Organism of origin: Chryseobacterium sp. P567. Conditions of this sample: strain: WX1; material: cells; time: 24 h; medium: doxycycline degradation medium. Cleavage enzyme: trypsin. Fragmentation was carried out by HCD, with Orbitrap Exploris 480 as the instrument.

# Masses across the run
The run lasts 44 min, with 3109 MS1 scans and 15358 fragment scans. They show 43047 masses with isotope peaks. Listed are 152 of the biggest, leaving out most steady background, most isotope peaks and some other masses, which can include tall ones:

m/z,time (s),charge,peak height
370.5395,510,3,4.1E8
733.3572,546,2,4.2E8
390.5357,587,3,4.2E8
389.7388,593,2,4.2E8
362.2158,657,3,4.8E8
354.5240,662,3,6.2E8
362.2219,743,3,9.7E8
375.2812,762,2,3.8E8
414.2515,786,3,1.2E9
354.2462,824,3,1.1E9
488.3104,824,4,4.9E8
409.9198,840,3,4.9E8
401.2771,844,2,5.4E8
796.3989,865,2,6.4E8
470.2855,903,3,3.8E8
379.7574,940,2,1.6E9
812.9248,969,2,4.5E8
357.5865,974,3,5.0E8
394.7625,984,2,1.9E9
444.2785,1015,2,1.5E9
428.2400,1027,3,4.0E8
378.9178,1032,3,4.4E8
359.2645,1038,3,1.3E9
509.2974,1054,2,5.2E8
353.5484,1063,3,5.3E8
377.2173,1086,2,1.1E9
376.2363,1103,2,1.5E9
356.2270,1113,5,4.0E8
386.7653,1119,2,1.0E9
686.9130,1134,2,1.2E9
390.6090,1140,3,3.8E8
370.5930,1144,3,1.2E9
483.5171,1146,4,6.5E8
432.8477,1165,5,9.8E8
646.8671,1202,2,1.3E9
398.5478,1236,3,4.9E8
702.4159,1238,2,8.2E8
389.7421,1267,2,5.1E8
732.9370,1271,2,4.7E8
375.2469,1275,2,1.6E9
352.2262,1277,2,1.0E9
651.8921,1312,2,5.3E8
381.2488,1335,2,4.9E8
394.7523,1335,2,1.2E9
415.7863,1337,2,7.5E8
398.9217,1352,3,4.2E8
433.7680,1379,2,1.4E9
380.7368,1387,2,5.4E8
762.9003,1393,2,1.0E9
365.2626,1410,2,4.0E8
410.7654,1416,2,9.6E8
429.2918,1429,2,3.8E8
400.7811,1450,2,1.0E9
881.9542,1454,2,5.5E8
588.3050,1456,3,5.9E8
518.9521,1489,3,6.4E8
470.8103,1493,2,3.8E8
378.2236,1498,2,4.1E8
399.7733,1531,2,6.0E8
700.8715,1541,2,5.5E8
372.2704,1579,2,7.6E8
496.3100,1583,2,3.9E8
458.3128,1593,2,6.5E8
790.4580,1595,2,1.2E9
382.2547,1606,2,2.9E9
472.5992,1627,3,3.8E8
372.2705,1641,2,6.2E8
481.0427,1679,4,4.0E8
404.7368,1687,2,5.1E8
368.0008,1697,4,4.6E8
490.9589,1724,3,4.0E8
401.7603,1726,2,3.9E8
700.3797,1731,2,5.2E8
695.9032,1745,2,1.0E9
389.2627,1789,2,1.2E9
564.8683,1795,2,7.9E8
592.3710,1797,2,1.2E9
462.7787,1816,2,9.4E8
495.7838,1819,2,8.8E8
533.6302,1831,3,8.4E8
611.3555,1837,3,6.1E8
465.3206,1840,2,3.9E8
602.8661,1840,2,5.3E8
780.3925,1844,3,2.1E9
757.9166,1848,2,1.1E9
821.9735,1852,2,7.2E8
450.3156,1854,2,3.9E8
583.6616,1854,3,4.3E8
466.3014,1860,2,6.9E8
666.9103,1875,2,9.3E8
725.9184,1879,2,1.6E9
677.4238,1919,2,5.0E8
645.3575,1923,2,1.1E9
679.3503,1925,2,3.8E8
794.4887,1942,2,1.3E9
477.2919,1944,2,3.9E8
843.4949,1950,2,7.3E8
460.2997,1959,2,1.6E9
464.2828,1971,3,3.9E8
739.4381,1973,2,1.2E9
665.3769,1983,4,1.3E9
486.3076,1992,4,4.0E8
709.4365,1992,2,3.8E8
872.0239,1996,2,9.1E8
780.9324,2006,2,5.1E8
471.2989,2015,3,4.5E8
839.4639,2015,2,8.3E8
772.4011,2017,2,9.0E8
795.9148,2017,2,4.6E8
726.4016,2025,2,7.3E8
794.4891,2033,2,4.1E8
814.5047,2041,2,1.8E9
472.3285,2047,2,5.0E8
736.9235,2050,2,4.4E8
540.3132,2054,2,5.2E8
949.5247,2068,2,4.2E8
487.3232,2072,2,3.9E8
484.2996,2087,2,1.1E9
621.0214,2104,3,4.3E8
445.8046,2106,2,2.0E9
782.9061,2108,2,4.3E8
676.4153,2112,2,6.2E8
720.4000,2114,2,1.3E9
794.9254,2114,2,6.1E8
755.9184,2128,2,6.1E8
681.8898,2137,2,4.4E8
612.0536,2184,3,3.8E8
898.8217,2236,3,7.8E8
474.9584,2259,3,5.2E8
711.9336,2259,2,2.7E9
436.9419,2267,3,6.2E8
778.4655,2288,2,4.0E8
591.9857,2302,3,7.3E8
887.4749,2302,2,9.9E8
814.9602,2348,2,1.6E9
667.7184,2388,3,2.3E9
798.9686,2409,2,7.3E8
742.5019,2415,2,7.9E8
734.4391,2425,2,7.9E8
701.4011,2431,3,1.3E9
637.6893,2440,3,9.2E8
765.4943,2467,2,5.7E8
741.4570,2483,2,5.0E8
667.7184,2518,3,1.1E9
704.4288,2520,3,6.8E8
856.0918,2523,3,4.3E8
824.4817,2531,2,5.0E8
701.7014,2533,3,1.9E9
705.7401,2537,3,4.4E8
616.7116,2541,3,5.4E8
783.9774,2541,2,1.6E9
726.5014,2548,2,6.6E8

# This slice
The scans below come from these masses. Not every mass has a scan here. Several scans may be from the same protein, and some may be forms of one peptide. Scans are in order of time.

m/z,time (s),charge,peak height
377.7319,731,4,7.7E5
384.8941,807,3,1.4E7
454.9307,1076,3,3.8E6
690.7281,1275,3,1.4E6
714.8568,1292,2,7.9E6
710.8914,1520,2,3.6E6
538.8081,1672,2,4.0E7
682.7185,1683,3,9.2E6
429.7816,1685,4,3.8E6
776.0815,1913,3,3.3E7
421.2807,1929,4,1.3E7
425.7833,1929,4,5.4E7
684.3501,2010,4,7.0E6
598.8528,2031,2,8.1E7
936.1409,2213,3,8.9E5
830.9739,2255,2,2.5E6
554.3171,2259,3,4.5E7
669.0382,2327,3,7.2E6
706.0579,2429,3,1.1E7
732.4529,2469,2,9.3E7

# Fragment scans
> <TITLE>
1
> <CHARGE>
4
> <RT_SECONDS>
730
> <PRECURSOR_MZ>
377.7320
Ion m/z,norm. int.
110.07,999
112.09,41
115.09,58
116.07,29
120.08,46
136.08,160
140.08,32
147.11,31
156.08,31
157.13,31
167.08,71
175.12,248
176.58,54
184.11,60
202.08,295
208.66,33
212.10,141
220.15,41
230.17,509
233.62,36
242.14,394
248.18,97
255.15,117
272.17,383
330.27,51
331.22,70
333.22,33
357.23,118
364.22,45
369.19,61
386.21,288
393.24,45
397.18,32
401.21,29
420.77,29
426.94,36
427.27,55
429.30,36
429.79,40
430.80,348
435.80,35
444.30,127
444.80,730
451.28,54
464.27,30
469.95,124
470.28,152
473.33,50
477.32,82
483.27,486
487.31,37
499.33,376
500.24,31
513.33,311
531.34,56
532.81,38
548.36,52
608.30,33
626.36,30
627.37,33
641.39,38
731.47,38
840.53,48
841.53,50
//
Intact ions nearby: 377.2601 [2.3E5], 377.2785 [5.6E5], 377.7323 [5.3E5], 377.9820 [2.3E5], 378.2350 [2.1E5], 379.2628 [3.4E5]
Candidates, best first:
  [TMT6plex]-TISK[TMT6plex]HPNPR, 95%
Source protein: oxoglutarate dehydrogenase (succinyl-transferring) (EU348_07545, A0A411DKZ5, Chryseobacterium indologenes)
Peak annotations: imm H = 110.07, imm R-17 = 112.09, y1 = 175.12, internal PN-28 = 184.11, internal PN = 212.10, whole tag = 230.17, y4-17^2 = 233.62, y4^2 = 242.14, y2-17 = 255.15, y2 = 272.17, b1 = 331.22, y3-17 = 369.19, y3 = 386.21, y8^3 = 393.24, b4-18^2 = 435.80, b2 = 444.30, b4^2 = 444.80, y4 = 483.27, b5^2 = 513.33, b3 = 531.34, y7^2 = 532.81

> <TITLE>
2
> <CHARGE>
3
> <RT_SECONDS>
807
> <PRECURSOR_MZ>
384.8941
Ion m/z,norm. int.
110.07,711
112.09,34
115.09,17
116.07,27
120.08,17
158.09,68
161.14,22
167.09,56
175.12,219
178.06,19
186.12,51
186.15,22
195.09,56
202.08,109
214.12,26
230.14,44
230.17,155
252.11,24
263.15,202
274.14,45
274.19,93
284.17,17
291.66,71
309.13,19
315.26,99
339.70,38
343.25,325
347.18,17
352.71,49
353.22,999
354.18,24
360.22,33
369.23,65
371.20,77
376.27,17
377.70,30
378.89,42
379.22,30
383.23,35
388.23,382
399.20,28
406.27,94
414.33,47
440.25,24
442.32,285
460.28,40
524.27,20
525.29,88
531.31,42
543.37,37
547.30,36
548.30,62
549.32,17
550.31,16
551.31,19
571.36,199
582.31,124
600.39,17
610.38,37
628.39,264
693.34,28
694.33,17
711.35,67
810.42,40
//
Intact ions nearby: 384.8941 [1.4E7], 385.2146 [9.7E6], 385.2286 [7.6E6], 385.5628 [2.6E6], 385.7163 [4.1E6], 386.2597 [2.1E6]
Candidates, best first:
  [TMT6plex]-LVEGHNVR, 99%
Source protein: oxoglutarate dehydrogenase (succinyl-transferring) (EU348_07545, A0A411DKZ5, Chryseobacterium indologenes)
Peak annotations: imm H = 110.07, imm R-17 = 112.09, y1-17 = 158.09, internal GH-28 = 167.09, y1 = 175.12, internal NV-28 = 186.12, internal GH = 195.09, internal NV = 214.12, whole tag = 230.17, internal HN = 252.11, y4^2 = 263.15, y2 = 274.19, y5^2 = 291.66, internal GHN = 309.13, a1 = 315.26, b1 = 343.25, y6-18^2 = 347.18, y3-17 = 371.20, precursor-18^3 = 378.89, precursor-17^3 = 379.22, b5^2 = 383.23, y3 = 388.23, a2 = 414.33, b6^2 = 440.25, b2 = 442.32, y4 = 525.29, a3 = 543.37, b3 = 571.36, y5 = 582.31, a4 = 600.39, b4-18 = 610.38, b4 = 628.39, y6-18 = 693.34, y6-17 = 694.33, y6 = 711.35, y7 = 810.42

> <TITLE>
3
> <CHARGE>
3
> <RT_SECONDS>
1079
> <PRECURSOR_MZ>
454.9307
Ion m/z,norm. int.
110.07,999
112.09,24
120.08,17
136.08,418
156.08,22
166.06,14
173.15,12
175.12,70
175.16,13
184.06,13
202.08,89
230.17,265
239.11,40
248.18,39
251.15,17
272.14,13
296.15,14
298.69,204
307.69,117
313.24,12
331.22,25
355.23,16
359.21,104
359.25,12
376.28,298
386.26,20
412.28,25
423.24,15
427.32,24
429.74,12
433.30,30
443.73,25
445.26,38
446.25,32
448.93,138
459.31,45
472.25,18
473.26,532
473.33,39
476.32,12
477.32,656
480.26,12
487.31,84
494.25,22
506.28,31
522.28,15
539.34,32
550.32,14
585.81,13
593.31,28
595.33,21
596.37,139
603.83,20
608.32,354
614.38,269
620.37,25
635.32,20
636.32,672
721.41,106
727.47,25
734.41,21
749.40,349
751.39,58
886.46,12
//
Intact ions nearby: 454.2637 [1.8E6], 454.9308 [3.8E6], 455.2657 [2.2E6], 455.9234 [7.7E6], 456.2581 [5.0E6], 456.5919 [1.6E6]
Candidates, best first:
  [TMT6plex]-ENYLHTK[TMT6plex], 99%
Source protein: oxoglutarate dehydrogenase (succinyl-transferring) (EU348_07545, A0A411DKZ5, Chryseobacterium indologenes)
Peak annotations: imm H = 110.07, imm Y = 136.08, whole tag = 230.17, internal HT = 239.11, internal LH = 251.15, y3-18^2 = 298.69, y3^2 = 307.69, a1 = 331.22, y4-18^2 = 355.23, b1 = 359.21, y1-17 = 359.25, y1 = 376.28, b5^2 = 443.73, a2 = 445.26, precursor-18^3 = 448.93, y2-18 = 459.31, b2 = 473.26, y2 = 477.32, b6^2 = 494.25, y3-18 = 596.37, a3 = 608.32, y3 = 614.38, b3 = 636.32, a4 = 721.41, y4 = 727.47, b4 = 749.40, b5 = 886.46

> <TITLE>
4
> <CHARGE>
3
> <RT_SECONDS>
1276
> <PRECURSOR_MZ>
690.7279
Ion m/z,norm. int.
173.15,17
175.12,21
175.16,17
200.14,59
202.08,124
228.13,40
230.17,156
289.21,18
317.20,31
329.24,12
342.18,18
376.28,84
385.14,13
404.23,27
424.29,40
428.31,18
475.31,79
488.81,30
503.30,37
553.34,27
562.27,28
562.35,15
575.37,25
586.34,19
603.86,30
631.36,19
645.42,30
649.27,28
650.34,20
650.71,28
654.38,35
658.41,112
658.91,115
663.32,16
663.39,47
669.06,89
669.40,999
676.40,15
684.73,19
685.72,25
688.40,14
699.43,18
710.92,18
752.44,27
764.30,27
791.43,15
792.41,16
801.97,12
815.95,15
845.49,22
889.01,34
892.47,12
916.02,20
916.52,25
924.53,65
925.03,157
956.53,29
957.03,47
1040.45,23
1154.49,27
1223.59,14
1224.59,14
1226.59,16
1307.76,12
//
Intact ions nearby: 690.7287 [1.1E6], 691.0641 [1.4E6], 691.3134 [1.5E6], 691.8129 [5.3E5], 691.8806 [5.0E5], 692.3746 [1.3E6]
Candidates, best first:
  [TMT6plex]-SSVM[Oxidation]ITTEENK[TMT6plex]K[TMT6plex], 99%
Source protein: MBL fold metallo-hydrolase (EG352_21405, A0AAD0Z0Q2, Chryseobacterium indologenes)
Peak annotations: whole tag = 230.17, a1 = 289.21, b1 = 317.20, y1 = 376.28, b2 = 404.23, y3^2 = 424.29, a3 = 475.31, y4^2 = 488.81, b3 = 503.30, y5^2 = 553.34, b4-64 = 586.34, y6^2 = 603.86, b4 = 650.34, y7^2 = 654.38, precursor-64^3 = 669.40, precursor-18^3 = 684.73, b5-64 = 699.43, y8^2 = 710.92, y7 = 1307.76

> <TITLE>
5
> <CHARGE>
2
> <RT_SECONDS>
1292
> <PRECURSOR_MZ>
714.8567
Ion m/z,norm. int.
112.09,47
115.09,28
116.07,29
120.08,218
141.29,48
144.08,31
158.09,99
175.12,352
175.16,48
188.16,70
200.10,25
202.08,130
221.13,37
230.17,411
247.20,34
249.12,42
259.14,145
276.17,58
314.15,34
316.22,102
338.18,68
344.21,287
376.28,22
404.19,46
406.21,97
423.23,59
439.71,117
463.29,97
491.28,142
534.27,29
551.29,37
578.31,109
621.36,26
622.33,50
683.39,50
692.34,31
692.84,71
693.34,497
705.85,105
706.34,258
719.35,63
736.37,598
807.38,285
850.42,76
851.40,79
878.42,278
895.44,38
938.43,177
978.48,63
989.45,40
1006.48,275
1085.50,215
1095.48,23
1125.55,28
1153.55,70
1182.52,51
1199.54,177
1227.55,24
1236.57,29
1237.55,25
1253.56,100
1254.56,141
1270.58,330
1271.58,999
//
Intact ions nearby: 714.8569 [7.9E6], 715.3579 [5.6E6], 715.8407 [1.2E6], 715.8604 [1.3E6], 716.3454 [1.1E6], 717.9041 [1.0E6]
Candidates, best first:
  [TMT6plex]-NFSDNAQFTR, 99%
Source protein: TonB-dependent receptor (EU348_09535, A0A411DM21, Chryseobacterium indologenes)
Peak annotations: imm R-17 = 112.09, imm F = 120.08, y1-17 = 158.09, y1 = 175.12, internal AQ = 200.10, internal FT-28 = 221.13, whole tag = 230.17, internal FT = 249.12, y2-17 = 259.14, y2 = 276.17, internal NAQ = 314.15, a1 = 316.22, b1 = 344.21, y3-17 = 406.21, y3 = 423.23, a2 = 463.29, b2 = 491.28, y4-17 = 534.27, y4 = 551.29, b3 = 578.31, y5 = 622.33, b4 = 693.34, precursor-18^2 = 705.85, precursor-17^2 = 706.34, y6-17 = 719.35, y6 = 736.37, b5 = 807.38, a6 = 850.42, y7 = 851.40, b6 = 878.42, y8 = 938.43, a7 = 978.48, b7-17 = 989.45, b7 = 1006.48, y9 = 1085.50, a8 = 1125.55, b8 = 1153.55

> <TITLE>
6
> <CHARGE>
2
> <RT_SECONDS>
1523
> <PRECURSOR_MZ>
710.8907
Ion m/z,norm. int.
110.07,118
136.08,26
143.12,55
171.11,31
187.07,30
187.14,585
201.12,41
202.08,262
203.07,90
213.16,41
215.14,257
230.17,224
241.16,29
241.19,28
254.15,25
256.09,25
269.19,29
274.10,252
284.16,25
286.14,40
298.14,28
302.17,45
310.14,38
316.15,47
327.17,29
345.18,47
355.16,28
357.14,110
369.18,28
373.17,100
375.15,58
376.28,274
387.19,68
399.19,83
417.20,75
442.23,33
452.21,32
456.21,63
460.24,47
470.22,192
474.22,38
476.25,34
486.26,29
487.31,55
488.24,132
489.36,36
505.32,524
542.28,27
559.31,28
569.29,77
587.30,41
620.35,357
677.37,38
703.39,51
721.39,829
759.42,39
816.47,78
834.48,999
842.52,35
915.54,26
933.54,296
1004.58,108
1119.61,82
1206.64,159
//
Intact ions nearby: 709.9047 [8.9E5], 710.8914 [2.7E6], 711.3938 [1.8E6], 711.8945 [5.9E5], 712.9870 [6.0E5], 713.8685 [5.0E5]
Candidates, best first:
  TLSDAVLTDEK[TMT6plex], 99%
Source protein: TonB-dependent receptor (EU348_09535, A0A411DM21, Chryseobacterium indologenes)
Peak annotations: internal AV-28 = 143.12, internal AV = 171.11, internal DA = 187.07, a2 = 187.14, internal LS = 201.12, internal SD = 203.07, internal VL = 213.16, b2 = 215.14, whole tag = 230.17, internal SDA-18 = 256.09, internal SDA = 274.10, b3-18 = 284.16, internal DAV = 286.14, internal LSD-18 = 298.14, b3 = 302.17, internal LSD = 316.15, internal SDAV = 373.17, y1 = 376.28, internal LSDA = 387.19, b4-18 = 399.19, b4 = 417.20, a5 = 460.24, b5-18 = 470.22, y2-18 = 487.31, b5 = 488.24, y2 = 505.32, a6 = 559.31, b6-18 = 569.29, b6 = 587.30, y3 = 620.35, y4-18 = 703.39, y4 = 721.39, y5-18 = 816.47, y5 = 834.48, y6-18 = 915.54, y6 = 933.54, y7 = 1004.58, y8 = 1119.61, y9 = 1206.64

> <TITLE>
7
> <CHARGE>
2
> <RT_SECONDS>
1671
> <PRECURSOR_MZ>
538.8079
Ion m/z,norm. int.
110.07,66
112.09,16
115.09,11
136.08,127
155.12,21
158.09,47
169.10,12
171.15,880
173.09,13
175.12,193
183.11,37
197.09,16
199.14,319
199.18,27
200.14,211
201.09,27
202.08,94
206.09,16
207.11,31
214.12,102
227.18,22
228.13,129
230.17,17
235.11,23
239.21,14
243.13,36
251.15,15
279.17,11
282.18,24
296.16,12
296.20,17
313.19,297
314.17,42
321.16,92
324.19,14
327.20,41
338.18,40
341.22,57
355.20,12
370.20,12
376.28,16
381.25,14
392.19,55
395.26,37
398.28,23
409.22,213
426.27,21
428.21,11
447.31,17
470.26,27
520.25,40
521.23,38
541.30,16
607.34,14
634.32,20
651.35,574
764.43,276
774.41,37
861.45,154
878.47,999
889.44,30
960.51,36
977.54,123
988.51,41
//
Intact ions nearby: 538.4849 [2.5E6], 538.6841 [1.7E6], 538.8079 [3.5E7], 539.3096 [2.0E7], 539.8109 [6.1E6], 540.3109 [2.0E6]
Candidates, best first:
  VVNLIEAYR, 99%
Source protein: oxoglutarate dehydrogenase (succinyl-transferring) (EU348_07545, A0A411DKZ5, Chryseobacterium indologenes)
Peak annotations: imm R-17 = 112.09, imm Y = 136.08, y1-17 = 158.09, a2 = 171.15, internal EA-28 = 173.09, y1 = 175.12, b2 = 199.14, internal LI-28 = 199.18, internal NL-28 = 200.14, internal EA = 201.09, internal AY-28 = 207.11, internal VN = 214.12, internal LI = 227.18, internal NL = 228.13, internal AY = 235.11, internal IE = 243.13, b3-17 = 296.16, b3 = 313.19, internal IEA = 314.17, y2-17 = 321.16, internal VNL = 327.20, y2 = 338.18, internal NLI = 341.22, y3-17 = 392.19, a4 = 398.28, y3 = 409.22, b4 = 426.27, internal NLIE = 470.26, y4-18 = 520.25, y4-17 = 521.23, y5-17 = 634.32, y5 = 651.35, y6 = 764.43, y7-17 = 861.45, y7 = 878.47, y8-17 = 960.51, y8 = 977.54

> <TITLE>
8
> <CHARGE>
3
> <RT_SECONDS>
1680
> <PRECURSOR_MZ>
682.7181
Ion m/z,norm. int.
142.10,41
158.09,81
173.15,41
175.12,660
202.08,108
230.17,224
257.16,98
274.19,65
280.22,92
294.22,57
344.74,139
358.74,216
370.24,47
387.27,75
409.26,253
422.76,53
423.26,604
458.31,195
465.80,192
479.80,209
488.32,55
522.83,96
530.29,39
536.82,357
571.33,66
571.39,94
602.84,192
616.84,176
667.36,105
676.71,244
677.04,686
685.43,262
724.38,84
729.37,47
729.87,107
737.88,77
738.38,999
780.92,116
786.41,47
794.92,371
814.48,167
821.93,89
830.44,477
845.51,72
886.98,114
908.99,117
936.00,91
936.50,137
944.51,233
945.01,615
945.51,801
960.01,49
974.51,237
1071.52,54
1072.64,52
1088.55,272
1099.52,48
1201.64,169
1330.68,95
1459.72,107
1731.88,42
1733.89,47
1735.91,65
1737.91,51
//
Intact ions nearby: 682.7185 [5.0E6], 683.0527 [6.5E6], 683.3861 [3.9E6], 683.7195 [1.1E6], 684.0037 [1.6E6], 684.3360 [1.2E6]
Candidates, best first:
  [TMT6plex]-K[TMT6plex]EELNC[Carbamidomethyl]ENIALVR, 99%
Source protein: oxoglutarate dehydrogenase (succinyl-transferring) (EU348_07545, A0A411DKZ5, Chryseobacterium indologenes)
Peak annotations: y1-17 = 158.09, y1 = 175.12, whole tag = 230.17, y2-17 = 257.16, y2 = 274.19, b1^2 = 294.22, b2^2 = 358.74, y3-17 = 370.24, y3 = 387.27, b3^2 = 423.26, y4 = 458.31, b4^2 = 479.80, b5^2 = 536.82, y5 = 571.39, b6^2 = 616.84, precursor-18^3 = 676.71, precursor-17^3 = 677.04, y6 = 685.43, b8-18^2 = 729.37, b8-17^2 = 729.87, b8^2 = 738.38, b9-17^2 = 786.41, b9^2 = 794.92, y7 = 814.48, b10-17^2 = 821.93, b10^2 = 830.44, b3 = 845.51, b11^2 = 886.98, y8 = 974.51, y9-17 = 1071.52, b5 = 1072.64, y9 = 1088.55, y10 = 1201.64, y11 = 1330.68, y12 = 1459.72

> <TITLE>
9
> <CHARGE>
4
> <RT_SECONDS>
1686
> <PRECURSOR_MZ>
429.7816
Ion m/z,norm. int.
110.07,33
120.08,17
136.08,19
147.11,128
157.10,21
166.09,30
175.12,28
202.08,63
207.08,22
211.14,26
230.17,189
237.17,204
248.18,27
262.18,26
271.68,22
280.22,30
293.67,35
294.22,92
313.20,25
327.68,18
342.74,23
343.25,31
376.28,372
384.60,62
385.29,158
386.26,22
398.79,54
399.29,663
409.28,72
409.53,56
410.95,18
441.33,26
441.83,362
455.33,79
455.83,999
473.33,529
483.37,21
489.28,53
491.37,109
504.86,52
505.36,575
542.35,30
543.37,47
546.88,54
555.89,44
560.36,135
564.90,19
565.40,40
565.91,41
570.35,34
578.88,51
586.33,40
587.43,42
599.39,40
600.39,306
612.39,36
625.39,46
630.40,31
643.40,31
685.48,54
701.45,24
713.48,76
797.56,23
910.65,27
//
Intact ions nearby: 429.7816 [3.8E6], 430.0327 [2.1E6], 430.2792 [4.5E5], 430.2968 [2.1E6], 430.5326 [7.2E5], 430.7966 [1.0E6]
Candidates, best first:
  [TMT6plex]-K[TMT6plex]PLIVM[Oxidation]SPK[TMT6plex], 99%
Source protein: oxoglutarate dehydrogenase (succinyl-transferring) (EU348_07545, A0A411DKZ5, Chryseobacterium indologenes)
Peak annotations: internal PL = 211.14, whole tag = 230.17, y2^2 = 237.17, y3-18^2 = 271.68, b1^2 = 294.22, b2^2 = 342.74, y1 = 376.28, b3^2 = 399.29, b4^2 = 455.83, y2 = 473.33, b5^2 = 505.36, y3-18 = 542.35, y3 = 560.36, b6^2 = 578.88, b1 = 587.43, y4-64 = 643.40, b3 = 797.56, b4 = 910.65

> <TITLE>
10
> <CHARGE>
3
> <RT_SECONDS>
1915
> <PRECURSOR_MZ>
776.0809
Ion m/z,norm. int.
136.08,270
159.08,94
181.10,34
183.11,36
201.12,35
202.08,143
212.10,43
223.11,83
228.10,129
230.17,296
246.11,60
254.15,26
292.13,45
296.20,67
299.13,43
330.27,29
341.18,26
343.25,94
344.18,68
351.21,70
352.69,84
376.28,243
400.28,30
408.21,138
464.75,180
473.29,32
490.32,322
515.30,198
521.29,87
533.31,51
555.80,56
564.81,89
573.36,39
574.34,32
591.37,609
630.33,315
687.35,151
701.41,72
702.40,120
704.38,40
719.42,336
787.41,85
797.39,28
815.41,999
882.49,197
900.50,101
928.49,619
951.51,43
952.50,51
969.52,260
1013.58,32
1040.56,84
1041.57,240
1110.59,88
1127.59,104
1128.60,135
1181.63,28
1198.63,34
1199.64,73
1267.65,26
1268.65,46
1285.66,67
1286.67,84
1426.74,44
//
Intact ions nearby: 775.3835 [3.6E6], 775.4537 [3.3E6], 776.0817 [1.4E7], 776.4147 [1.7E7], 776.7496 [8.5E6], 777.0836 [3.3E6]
Candidates, best first:
  [TMT6plex]-IGDN[Deamidated]GQLLSASASYQTNK[TMT6plex], 99%
Source protein: TonB-dependent receptor (EU348_09535, A0A411DM21, Chryseobacterium indologenes)
Peak annotations: imm Y = 136.08, internal SA = 159.08, internal LS-18 = 183.11, internal LS = 201.12, internal SAS-18 = 228.10, whole tag = 230.17, internal SAS = 246.11, internal YQ = 292.13, b1 = 343.25, y4-18^2 = 351.21, y1 = 376.28, b2 = 400.28, y2-17 = 473.29, y2 = 490.32, b3 = 515.30, y3-18 = 573.36, y3-17 = 574.34, y3 = 591.37, b4 = 630.33, b5 = 687.35, y4-18 = 701.41, y4-17 = 702.40, y4 = 719.42, a6 = 787.41, b6-18 = 797.39, b6 = 815.41, y5 = 882.49, a7 = 900.50, b7 = 928.49, y6-18 = 951.51, y6-17 = 952.50, y6 = 969.52, a8 = 1013.58, y7 = 1040.56, b8 = 1041.57, b9-18 = 1110.59, y8 = 1127.59, b9 = 1128.60, b10-18 = 1181.63, y9 = 1198.63, b10 = 1199.64, y10-18 = 1267.65, y10 = 1285.66, b11 = 1286.67, b13-18 = 1426.74

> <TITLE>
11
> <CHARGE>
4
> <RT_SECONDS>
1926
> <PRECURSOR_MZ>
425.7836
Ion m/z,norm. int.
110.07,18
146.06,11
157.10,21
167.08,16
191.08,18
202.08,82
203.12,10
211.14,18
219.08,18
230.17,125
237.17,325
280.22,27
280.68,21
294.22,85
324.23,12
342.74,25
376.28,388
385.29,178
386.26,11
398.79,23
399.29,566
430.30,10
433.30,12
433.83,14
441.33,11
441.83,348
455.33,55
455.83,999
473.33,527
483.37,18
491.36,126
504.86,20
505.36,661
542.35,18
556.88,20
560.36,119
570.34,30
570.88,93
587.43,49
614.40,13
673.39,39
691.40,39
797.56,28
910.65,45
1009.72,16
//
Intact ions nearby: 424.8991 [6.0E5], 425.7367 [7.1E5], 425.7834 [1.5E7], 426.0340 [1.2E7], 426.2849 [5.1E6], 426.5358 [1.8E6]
Compared with scan 9, this peptide measures about 15.99 Da lighter. Recurring here: scan 9's b3^2, b4, b4^2, b5^2, y1, y2, y2^2 and y3. Moved by the same mass, divided by the ion's charge: that scan's b6^2 to 570.88.
Candidates, best first:
  [TMT6plex]-K[TMT6plex]PLIVMSPK[TMT6plex], 99%
Source protein: oxoglutarate dehydrogenase (succinyl-transferring) (EU348_07545, A0A411DKZ5, Chryseobacterium indologenes)
Peak annotations: internal MS-28 = 191.08, internal PL = 211.14, internal MS = 219.08, whole tag = 230.17, y2^2 = 237.17, y3^2 = 280.68, b1^2 = 294.22, internal PLI = 324.23, b2^2 = 342.74, y1 = 376.28, b3^2 = 399.29, b4^2 = 455.83, y2 = 473.33, b5^2 = 505.36, y3-18 = 542.35, y3 = 560.36, b6^2 = 570.88, b1 = 587.43, b7^2 = 614.40, y4-18 = 673.39, y4 = 691.40, b3 = 797.56, b4 = 910.65, b5 = 1009.72

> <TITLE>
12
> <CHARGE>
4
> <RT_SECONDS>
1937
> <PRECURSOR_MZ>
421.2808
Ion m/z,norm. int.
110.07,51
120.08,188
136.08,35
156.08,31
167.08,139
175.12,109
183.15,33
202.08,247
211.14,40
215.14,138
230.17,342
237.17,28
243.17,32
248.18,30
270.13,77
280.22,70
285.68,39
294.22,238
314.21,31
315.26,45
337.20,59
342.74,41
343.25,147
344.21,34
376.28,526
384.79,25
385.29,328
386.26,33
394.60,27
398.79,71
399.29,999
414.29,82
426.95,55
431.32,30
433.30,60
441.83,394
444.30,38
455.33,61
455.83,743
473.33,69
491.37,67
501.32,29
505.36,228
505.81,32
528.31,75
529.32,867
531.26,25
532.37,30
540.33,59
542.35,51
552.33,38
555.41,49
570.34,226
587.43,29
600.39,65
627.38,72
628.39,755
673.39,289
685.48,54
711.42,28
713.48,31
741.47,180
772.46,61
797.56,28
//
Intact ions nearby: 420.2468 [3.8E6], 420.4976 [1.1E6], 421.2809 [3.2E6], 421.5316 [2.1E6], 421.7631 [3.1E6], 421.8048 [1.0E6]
Against scan 11, this peptide measures about 18.01 Da lighter. The peaks in common include scan 11's b2^2, b3, b3^2, b4^2, b5^2, y1, y2 and y2^2. Shifted by that mass: that scan's y3 to 542.35, y4 to 673.39.
Candidates, best first:
  [TMT6plex]-K[TMT6plex]PLIVMS[Dehydrated]PK[TMT6plex], 90%
Source protein: oxoglutarate dehydrogenase (succinyl-transferring) (EU348_07545, A0A411DKZ5, Chryseobacterium indologenes)
Peak annotations: whole tag = 230.17, y2^2 = 237.17, b1^2 = 294.22, y4^2 = 337.20, b2^2 = 342.74, y1 = 376.28, b3^2 = 399.29, b4^2 = 455.83, y2 = 473.33, b5^2 = 505.36, y3 = 542.35, b1 = 587.43, y4 = 673.39, y5 = 772.46, b3 = 797.56

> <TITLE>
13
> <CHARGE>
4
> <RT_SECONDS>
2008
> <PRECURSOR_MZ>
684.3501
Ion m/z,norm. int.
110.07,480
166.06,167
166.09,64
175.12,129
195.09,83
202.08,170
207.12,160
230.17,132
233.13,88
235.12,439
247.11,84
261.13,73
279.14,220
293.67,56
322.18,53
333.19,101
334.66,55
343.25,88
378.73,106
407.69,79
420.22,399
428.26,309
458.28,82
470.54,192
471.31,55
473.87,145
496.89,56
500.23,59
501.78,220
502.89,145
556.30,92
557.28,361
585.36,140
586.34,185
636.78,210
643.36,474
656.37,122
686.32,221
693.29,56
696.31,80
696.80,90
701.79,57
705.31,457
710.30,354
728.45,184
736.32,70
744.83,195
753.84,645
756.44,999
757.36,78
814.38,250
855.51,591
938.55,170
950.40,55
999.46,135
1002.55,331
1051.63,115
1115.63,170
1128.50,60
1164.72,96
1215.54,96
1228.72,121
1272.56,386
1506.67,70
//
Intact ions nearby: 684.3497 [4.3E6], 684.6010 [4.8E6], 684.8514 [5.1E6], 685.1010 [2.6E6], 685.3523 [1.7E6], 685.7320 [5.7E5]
Candidates, best first:
  [TMT6plex]-IQDGLVM[Oxidation]LLPHGSEGQGAEHSSAR, 99%
Source protein: oxoglutarate dehydrogenase (succinyl-transferring) (EU348_07545, A0A411DKZ5, Chryseobacterium indologenes)
Peak annotations: imm H = 110.07, y1 = 175.12, internal HG = 195.09, internal PH-28 = 207.12, whole tag = 230.17, internal M[Oxidation]L-28 = 233.13, internal PH = 235.12, internal VM[Oxidation] = 247.11, internal M[Oxidation]L = 261.13, y5^2 = 279.14, y3 = 333.19, y6-18^2 = 334.66, b1 = 343.25, y8^2 = 407.69, y4 = 420.22, y14^3 = 470.54, b2 = 471.31, y10^2 = 500.23, y15^3 = 502.89, y5 = 557.28, b3 = 586.34, y13^2 = 636.78, b4 = 643.36, y6 = 686.32, y14-18^2 = 696.31, y14-17^2 = 696.80, y14^2 = 705.31, a5 = 728.45, y15-18^2 = 744.83, y15^2 = 753.84, b5 = 756.44, y7 = 757.36, y8 = 814.38, b6 = 855.51, b7-64 = 938.55, y10 = 999.46, b7 = 1002.55, b8-64 = 1051.63, b8 = 1115.63, y11 = 1128.50, b9-64 = 1164.72, y12 = 1215.54, b9 = 1228.72, y13 = 1272.56, y15 = 1506.67

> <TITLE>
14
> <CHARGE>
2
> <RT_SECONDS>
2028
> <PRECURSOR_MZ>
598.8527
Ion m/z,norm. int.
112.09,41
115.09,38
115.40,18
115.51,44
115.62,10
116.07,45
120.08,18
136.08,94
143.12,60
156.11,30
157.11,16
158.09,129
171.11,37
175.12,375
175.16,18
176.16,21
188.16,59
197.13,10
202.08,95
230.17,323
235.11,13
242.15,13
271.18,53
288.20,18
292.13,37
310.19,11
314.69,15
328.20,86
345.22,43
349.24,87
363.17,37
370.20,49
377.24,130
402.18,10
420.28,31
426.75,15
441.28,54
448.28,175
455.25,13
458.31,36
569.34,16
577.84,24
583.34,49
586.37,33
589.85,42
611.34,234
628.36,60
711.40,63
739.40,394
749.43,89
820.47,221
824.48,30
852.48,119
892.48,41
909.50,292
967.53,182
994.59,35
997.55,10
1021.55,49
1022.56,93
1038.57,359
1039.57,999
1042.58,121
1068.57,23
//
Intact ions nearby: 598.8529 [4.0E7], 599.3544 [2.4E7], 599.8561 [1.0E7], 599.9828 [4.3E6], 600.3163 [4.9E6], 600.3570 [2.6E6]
Candidates, best first:
  [TMT6plex]-FAYQLGLR, 99%
Source protein: TonB-dependent receptor (EU348_09535, A0A411DM21, Chryseobacterium indologenes)
Peak annotations: imm R-17 = 112.09, imm F = 120.08, imm Y = 136.08, internal LG-28 = 143.12, y1-18 = 157.11, y1-17 = 158.09, internal LG = 171.11, y1 = 175.12, whole tag = 230.17, internal AY = 235.11, internal QL = 242.15, y2-17 = 271.18, y2 = 288.20, internal YQ = 292.13, y3-17 = 328.20, y3 = 345.22, a1 = 349.24, internal AYQ = 363.17, b1 = 377.24, a2 = 420.28, y4-17 = 441.28, b2 = 448.28, y4 = 458.31, y5-17 = 569.34, a3 = 583.34, y5 = 586.37, precursor-18^2 = 589.85, b3 = 611.34, a4 = 711.40, b4 = 739.40, y6 = 749.43, y7 = 820.47, a5 = 824.48, b5 = 852.48, b6-17 = 892.48, b6 = 909.50

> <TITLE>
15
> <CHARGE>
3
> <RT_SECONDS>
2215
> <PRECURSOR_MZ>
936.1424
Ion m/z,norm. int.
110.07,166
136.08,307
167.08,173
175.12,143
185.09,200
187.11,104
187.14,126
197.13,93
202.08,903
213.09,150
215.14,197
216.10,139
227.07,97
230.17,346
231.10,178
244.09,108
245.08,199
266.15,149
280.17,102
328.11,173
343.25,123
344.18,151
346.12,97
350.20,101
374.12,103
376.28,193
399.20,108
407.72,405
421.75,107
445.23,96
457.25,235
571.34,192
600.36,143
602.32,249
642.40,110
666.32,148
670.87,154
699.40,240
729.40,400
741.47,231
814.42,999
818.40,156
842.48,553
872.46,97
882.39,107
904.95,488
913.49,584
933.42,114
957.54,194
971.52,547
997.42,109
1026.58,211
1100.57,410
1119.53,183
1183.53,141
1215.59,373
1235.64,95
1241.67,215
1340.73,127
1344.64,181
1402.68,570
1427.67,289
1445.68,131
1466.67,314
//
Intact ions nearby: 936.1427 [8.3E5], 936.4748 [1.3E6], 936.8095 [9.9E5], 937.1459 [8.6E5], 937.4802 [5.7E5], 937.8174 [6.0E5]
Candidates, best first:
  [TMT6plex]-GGNLQDVLTNVPSVSVDTDGTVSM[Oxidation]R, 99%
Source protein: TonB-dependent receptor (EU348_09535, A0A411DM21, Chryseobacterium indologenes)
Peak annotations: y1 = 175.12, whole tag = 230.17, b4 = 571.34, y6-64 = 602.32, y6 = 666.32, b5 = 699.40, b6 = 814.42, y8-64 = 818.40, y8 = 882.39, b7 = 913.49, y9-64 = 933.42, y9 = 997.42, b8 = 1026.58, y11-64 = 1119.53, y11 = 1183.53, b10 = 1241.67, b11 = 1340.73, y14-64 = 1402.68, y14 = 1466.67

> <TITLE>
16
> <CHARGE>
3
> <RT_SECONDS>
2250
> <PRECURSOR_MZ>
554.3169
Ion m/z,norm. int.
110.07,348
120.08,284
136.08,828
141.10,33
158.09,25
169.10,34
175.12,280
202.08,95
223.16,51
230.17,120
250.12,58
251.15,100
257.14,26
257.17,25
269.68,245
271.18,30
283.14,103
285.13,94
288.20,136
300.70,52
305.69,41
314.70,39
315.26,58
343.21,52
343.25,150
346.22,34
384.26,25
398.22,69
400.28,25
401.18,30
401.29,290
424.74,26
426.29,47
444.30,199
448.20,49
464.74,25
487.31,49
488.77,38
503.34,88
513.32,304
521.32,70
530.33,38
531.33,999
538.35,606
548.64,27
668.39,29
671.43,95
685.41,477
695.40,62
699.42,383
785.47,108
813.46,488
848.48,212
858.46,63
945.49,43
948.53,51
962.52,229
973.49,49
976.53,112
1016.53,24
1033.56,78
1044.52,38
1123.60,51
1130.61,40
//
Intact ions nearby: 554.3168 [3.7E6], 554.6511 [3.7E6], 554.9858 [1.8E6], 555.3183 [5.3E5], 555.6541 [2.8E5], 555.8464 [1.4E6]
Candidates, best first:
  [TMT6plex]-ITSPANYFHLLR, 99%
Source protein: oxoglutarate dehydrogenase (succinyl-transferring) (EU348_07545, A0A411DKZ5, Chryseobacterium indologenes)
Peak annotations: imm H = 110.07, imm F = 120.08, imm Y = 136.08, internal PA-28 = 141.10, y1-17 = 158.09, internal PA = 169.10, y1 = 175.12, internal HL-28 = 223.16, whole tag = 230.17, internal HL = 251.15, internal FH-28 = 257.14, y4^2 = 269.68, y2-17 = 271.18, internal PAN = 283.14, internal FH = 285.13, y2 = 288.20, a1 = 315.26, y5^2 = 343.21, b1 = 343.25, y3-17 = 384.26, internal FHL = 398.22, y3 = 401.29, y6^2 = 424.74, b2-18 = 426.29, b2 = 444.30, internal YFH = 448.20, a3 = 503.34, b3-18 = 513.32, y4-17 = 521.32, b3 = 531.33, y4 = 538.35, precursor-17^3 = 548.64, y5-17 = 668.39, a5 = 671.43, y5 = 685.41, b5 = 699.42, a6 = 785.47, b6 = 813.46, y6 = 848.48, y7-17 = 945.49, a7 = 948.53, y7 = 962.52, b7 = 976.53, y8-17 = 1016.53, y8 = 1033.56, b8 = 1123.60, y9 = 1130.61

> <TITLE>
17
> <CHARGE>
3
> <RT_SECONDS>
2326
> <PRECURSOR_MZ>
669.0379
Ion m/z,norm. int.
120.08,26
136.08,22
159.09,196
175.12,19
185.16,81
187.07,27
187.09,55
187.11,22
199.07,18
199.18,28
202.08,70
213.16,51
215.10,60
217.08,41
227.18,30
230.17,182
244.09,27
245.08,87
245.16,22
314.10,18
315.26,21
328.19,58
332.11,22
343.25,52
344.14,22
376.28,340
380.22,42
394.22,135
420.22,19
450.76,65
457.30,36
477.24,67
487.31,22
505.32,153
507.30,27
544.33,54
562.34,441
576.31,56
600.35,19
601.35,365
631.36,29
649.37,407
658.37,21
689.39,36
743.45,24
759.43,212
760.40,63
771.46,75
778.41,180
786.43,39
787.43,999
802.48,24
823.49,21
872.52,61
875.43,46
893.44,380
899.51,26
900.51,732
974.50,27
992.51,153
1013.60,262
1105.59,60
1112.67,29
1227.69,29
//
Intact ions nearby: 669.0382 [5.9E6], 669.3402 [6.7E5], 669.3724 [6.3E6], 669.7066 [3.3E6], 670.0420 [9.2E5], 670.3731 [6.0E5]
Candidates, best first:
  [TMT6plex]-INSGWILVDESGEK[TMT6plex], 99%
Source protein: RNA-binding protein (EU348_15795, A0A411DQC3, Chryseobacterium indologenes)
Peak annotations: imm W = 159.09, internal LV-28 = 185.16, internal GE = 187.07, internal VD-28 = 187.11, internal ES-18 = 199.07, internal IL-28 = 199.18, internal LV = 213.16, internal VD = 215.10, internal ES = 217.08, internal IL = 227.18, whole tag = 230.17, internal DE = 245.08, internal DES-18 = 314.10, a1 = 315.26, internal LVD = 328.19, internal DES = 332.11, b1 = 343.25, internal VDE = 344.14, y1 = 376.28, b2 = 457.30, y2-18 = 487.31, y2 = 505.32, b3 = 544.33, y3 = 562.34, b4 = 601.35, y4-18 = 631.36, y4 = 649.37, a5 = 759.43, y5-18 = 760.40, y5 = 778.41, b5 = 787.43, a6 = 872.52, y6-18 = 875.43, y6 = 893.44, b6 = 900.51, y7-18 = 974.50, y7 = 992.51, b7 = 1013.60, y8 = 1105.59, b8 = 1112.67, b9 = 1227.69

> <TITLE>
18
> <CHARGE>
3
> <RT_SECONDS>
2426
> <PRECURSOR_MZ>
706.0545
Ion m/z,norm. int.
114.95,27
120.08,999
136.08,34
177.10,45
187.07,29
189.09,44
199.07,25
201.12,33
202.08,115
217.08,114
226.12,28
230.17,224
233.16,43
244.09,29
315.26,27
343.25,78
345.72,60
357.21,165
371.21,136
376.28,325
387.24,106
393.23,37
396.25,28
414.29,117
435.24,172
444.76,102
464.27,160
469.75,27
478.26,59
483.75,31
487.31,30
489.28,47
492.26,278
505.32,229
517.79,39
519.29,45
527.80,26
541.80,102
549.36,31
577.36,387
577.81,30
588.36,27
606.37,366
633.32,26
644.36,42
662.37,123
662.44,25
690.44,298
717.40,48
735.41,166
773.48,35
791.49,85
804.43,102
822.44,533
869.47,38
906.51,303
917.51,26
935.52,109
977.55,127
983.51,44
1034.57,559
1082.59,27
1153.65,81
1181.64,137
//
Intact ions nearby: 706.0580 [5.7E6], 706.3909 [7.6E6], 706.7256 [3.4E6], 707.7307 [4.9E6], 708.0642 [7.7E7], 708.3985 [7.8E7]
Candidates, best first:
  [TMT6plex]-LAYITDAGFISETEK[TMT6plex], 99%
Source protein: MBL fold metallo-hydrolase (EG352_21405, A0AAD0Z0Q2, Chryseobacterium indologenes)
Peak annotations: imm F = 120.08, imm Y = 136.08, internal DA = 187.07, internal TD-28 = 189.09, internal TD-18 = 199.07, internal IS = 201.12, internal TD = 217.08, whole tag = 230.17, internal DAG = 244.09, a1 = 315.26, b1 = 343.25, y1 = 376.28, b2 = 414.29, y2-18 = 487.31, y2 = 505.32, y7^2 = 541.80, a3 = 549.36, b3 = 577.36, y3-18 = 588.36, y3 = 606.37, a4 = 662.44, b4 = 690.44, y4-18 = 717.40, y4 = 735.41, b5-18 = 773.48, b5 = 791.49, y5-18 = 804.43, y5 = 822.44, b6 = 906.51, y6-18 = 917.51, y6 = 935.52, b7 = 977.55, b8 = 1034.57, y7 = 1082.59, a9 = 1153.65, b9 = 1181.64

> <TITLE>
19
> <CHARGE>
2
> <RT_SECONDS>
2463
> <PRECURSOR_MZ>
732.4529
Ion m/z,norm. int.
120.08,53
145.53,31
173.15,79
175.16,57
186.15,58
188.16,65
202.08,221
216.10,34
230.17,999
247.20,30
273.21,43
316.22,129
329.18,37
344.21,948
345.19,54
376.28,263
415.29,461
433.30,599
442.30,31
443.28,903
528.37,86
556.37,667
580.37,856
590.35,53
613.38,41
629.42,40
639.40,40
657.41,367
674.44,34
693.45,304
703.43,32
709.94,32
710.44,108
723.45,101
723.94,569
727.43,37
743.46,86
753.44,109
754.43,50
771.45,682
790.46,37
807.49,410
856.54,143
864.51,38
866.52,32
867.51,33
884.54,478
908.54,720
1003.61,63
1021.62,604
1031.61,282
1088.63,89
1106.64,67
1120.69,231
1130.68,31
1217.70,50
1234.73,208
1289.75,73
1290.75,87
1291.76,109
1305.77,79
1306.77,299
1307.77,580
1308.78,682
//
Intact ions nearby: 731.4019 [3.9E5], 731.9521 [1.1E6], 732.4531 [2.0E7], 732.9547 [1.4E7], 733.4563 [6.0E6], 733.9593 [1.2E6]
Candidates, best first:
  [TMT6plex]-NVLTNIFGK[TMT6plex], 99%
Source protein: oxoglutarate dehydrogenase (succinyl-transferring) (EU348_07545, A0A411DKZ5, Chryseobacterium indologenes)
Peak annotations: imm F = 120.08, internal TN = 216.10, whole tag = 230.17, a1 = 316.22, internal LTN = 329.18, b1 = 344.21, y1 = 376.28, a2 = 415.29, y2 = 433.30, b2 = 443.28, a3 = 528.37, b3 = 556.37, y3 = 580.37, a4 = 629.42, b4-18 = 639.40, b4 = 657.41, y4 = 693.45, precursor-18^2 = 723.45, precursor-17^2 = 723.94, a5 = 743.46, b5-18 = 753.44, b5-17 = 754.43, b5 = 771.45, y5-17 = 790.46, y5 = 807.49, a6 = 856.54, b6-17 = 867.51, b6 = 884.54, y6 = 908.54, y7-18 = 1003.61, y7 = 1021.62, b7 = 1031.61, b8 = 1088.63, y8 = 1120.69

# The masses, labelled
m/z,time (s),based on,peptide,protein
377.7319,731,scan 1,[TMT6plex]-TISK[TMT6plex]HPNPR,oxoglutarate dehydrogenase (succinyl-transferring) (A0A411DKZ5)
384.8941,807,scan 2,[TMT6plex]-LVEGHNVR,oxoglutarate dehydrogenase (succinyl-transferring) (A0A411DKZ5)
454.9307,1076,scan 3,[TMT6plex]-ENYLHTK[TMT6plex],oxoglutarate dehydrogenase (succinyl-transferring) (A0A411DKZ5)
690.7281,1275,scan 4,[TMT6plex]-SSVM[Oxidation]ITTEENK[TMT6plex]K[TMT6plex],MBL fold metallo-hydrolase (A0AAD0Z0Q2)
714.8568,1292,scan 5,[TMT6plex]-NFSDNAQFTR,TonB-dependent receptor (A0A411DM21)
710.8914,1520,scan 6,TLSDAVLTDEK[TMT6plex],TonB-dependent receptor (A0A411DM21)
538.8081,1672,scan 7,VVNLIEAYR,oxoglutarate dehydrogenase (succinyl-transferring) (A0A411DKZ5)
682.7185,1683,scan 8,[TMT6plex]-K[TMT6plex]EELNC[Carbamidomethyl]ENIALVR,oxoglutarate dehydrogenase (succinyl-transferring) (A0A411DKZ5)
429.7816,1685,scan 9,[TMT6plex]-K[TMT6plex]PLIVM[Oxidation]SPK[TMT6plex],oxoglutarate dehydrogenase (succinyl-transferring) (A0A411DKZ5)
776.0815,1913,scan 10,[TMT6plex]-IGDN[Deamidated]GQLLSASASYQTNK[TMT6plex],TonB-dependent receptor (A0A411DM21)
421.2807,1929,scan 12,[TMT6plex]-K[TMT6plex]PLIVMS[Dehydrated]PK[TMT6plex],oxoglutarate dehydrogenase (succinyl-transferring) (A0A411DKZ5)
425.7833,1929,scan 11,[TMT6plex]-K[TMT6plex]PLIVMSPK[TMT6plex],oxoglutarate dehydrogenase (succinyl-transferring) (A0A411DKZ5)
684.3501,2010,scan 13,[TMT6plex]-IQDGLVM[Oxidation]LLPHGSEGQGAEHSSAR,oxoglutarate dehydrogenase (succinyl-transferring) (A0A411DKZ5)
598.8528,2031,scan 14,[TMT6plex]-FAYQLGLR,TonB-dependent receptor (A0A411DM21)
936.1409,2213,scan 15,[TMT6plex]-GGNLQDVLTNVPSVSVDTDGTVSM[Oxidation]R,TonB-dependent receptor (A0A411DM21)
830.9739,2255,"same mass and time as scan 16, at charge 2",[TMT6plex]-ITSPANYFHLLR,oxoglutarate dehydrogenase (succinyl-transferring) (A0A411DKZ5)
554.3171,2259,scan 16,[TMT6plex]-ITSPANYFHLLR,oxoglutarate dehydrogenase (succinyl-transferring) (A0A411DKZ5)
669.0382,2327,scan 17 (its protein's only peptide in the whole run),[TMT6plex]-INSGWILVDESGEK[TMT6plex],RNA-binding protein (A0A411DQC3) (rests on one peptide)
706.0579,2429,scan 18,[TMT6plex]-LAYITDAGFISETEK[TMT6plex],MBL fold metallo-hydrolase (A0AAD0Z0Q2)
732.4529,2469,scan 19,[TMT6plex]-NVLTNIFGK[TMT6plex],oxoglutarate dehydrogenase (succinyl-transferring) (A0A411DKZ5)

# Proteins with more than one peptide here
- Scans 1, 2, 3, 7, 8, 9, 11, 12, 13, 16 and 19: 9 peptides of oxoglutarate dehydrogenase (succinyl-transferring) (EU348_07545, A0A411DKZ5, Chryseobacterium indologenes). These scans cover residues 89-97, 212-218, 263-271, 474-482, 608-615, 711-734, 752-763, 772-780 and 832-844 of its 938 residues.
- Scans 4 and 18: 2 peptides of MBL fold metallo-hydrolase (EG352_21405, A0AAD0Z0Q2, Chryseobacterium indologenes). These scans cover residues 36-47 and 166-180 of its 255 residues.
- Scans 5, 6, 10, 14 and 15: 5 peptides of TonB-dependent receptor (EU348_09535, A0A411DM21, Chryseobacterium indologenes). These scans cover residues 62-72, 160-184, 407-424, 533-540 and 802-811 of its 860 residues.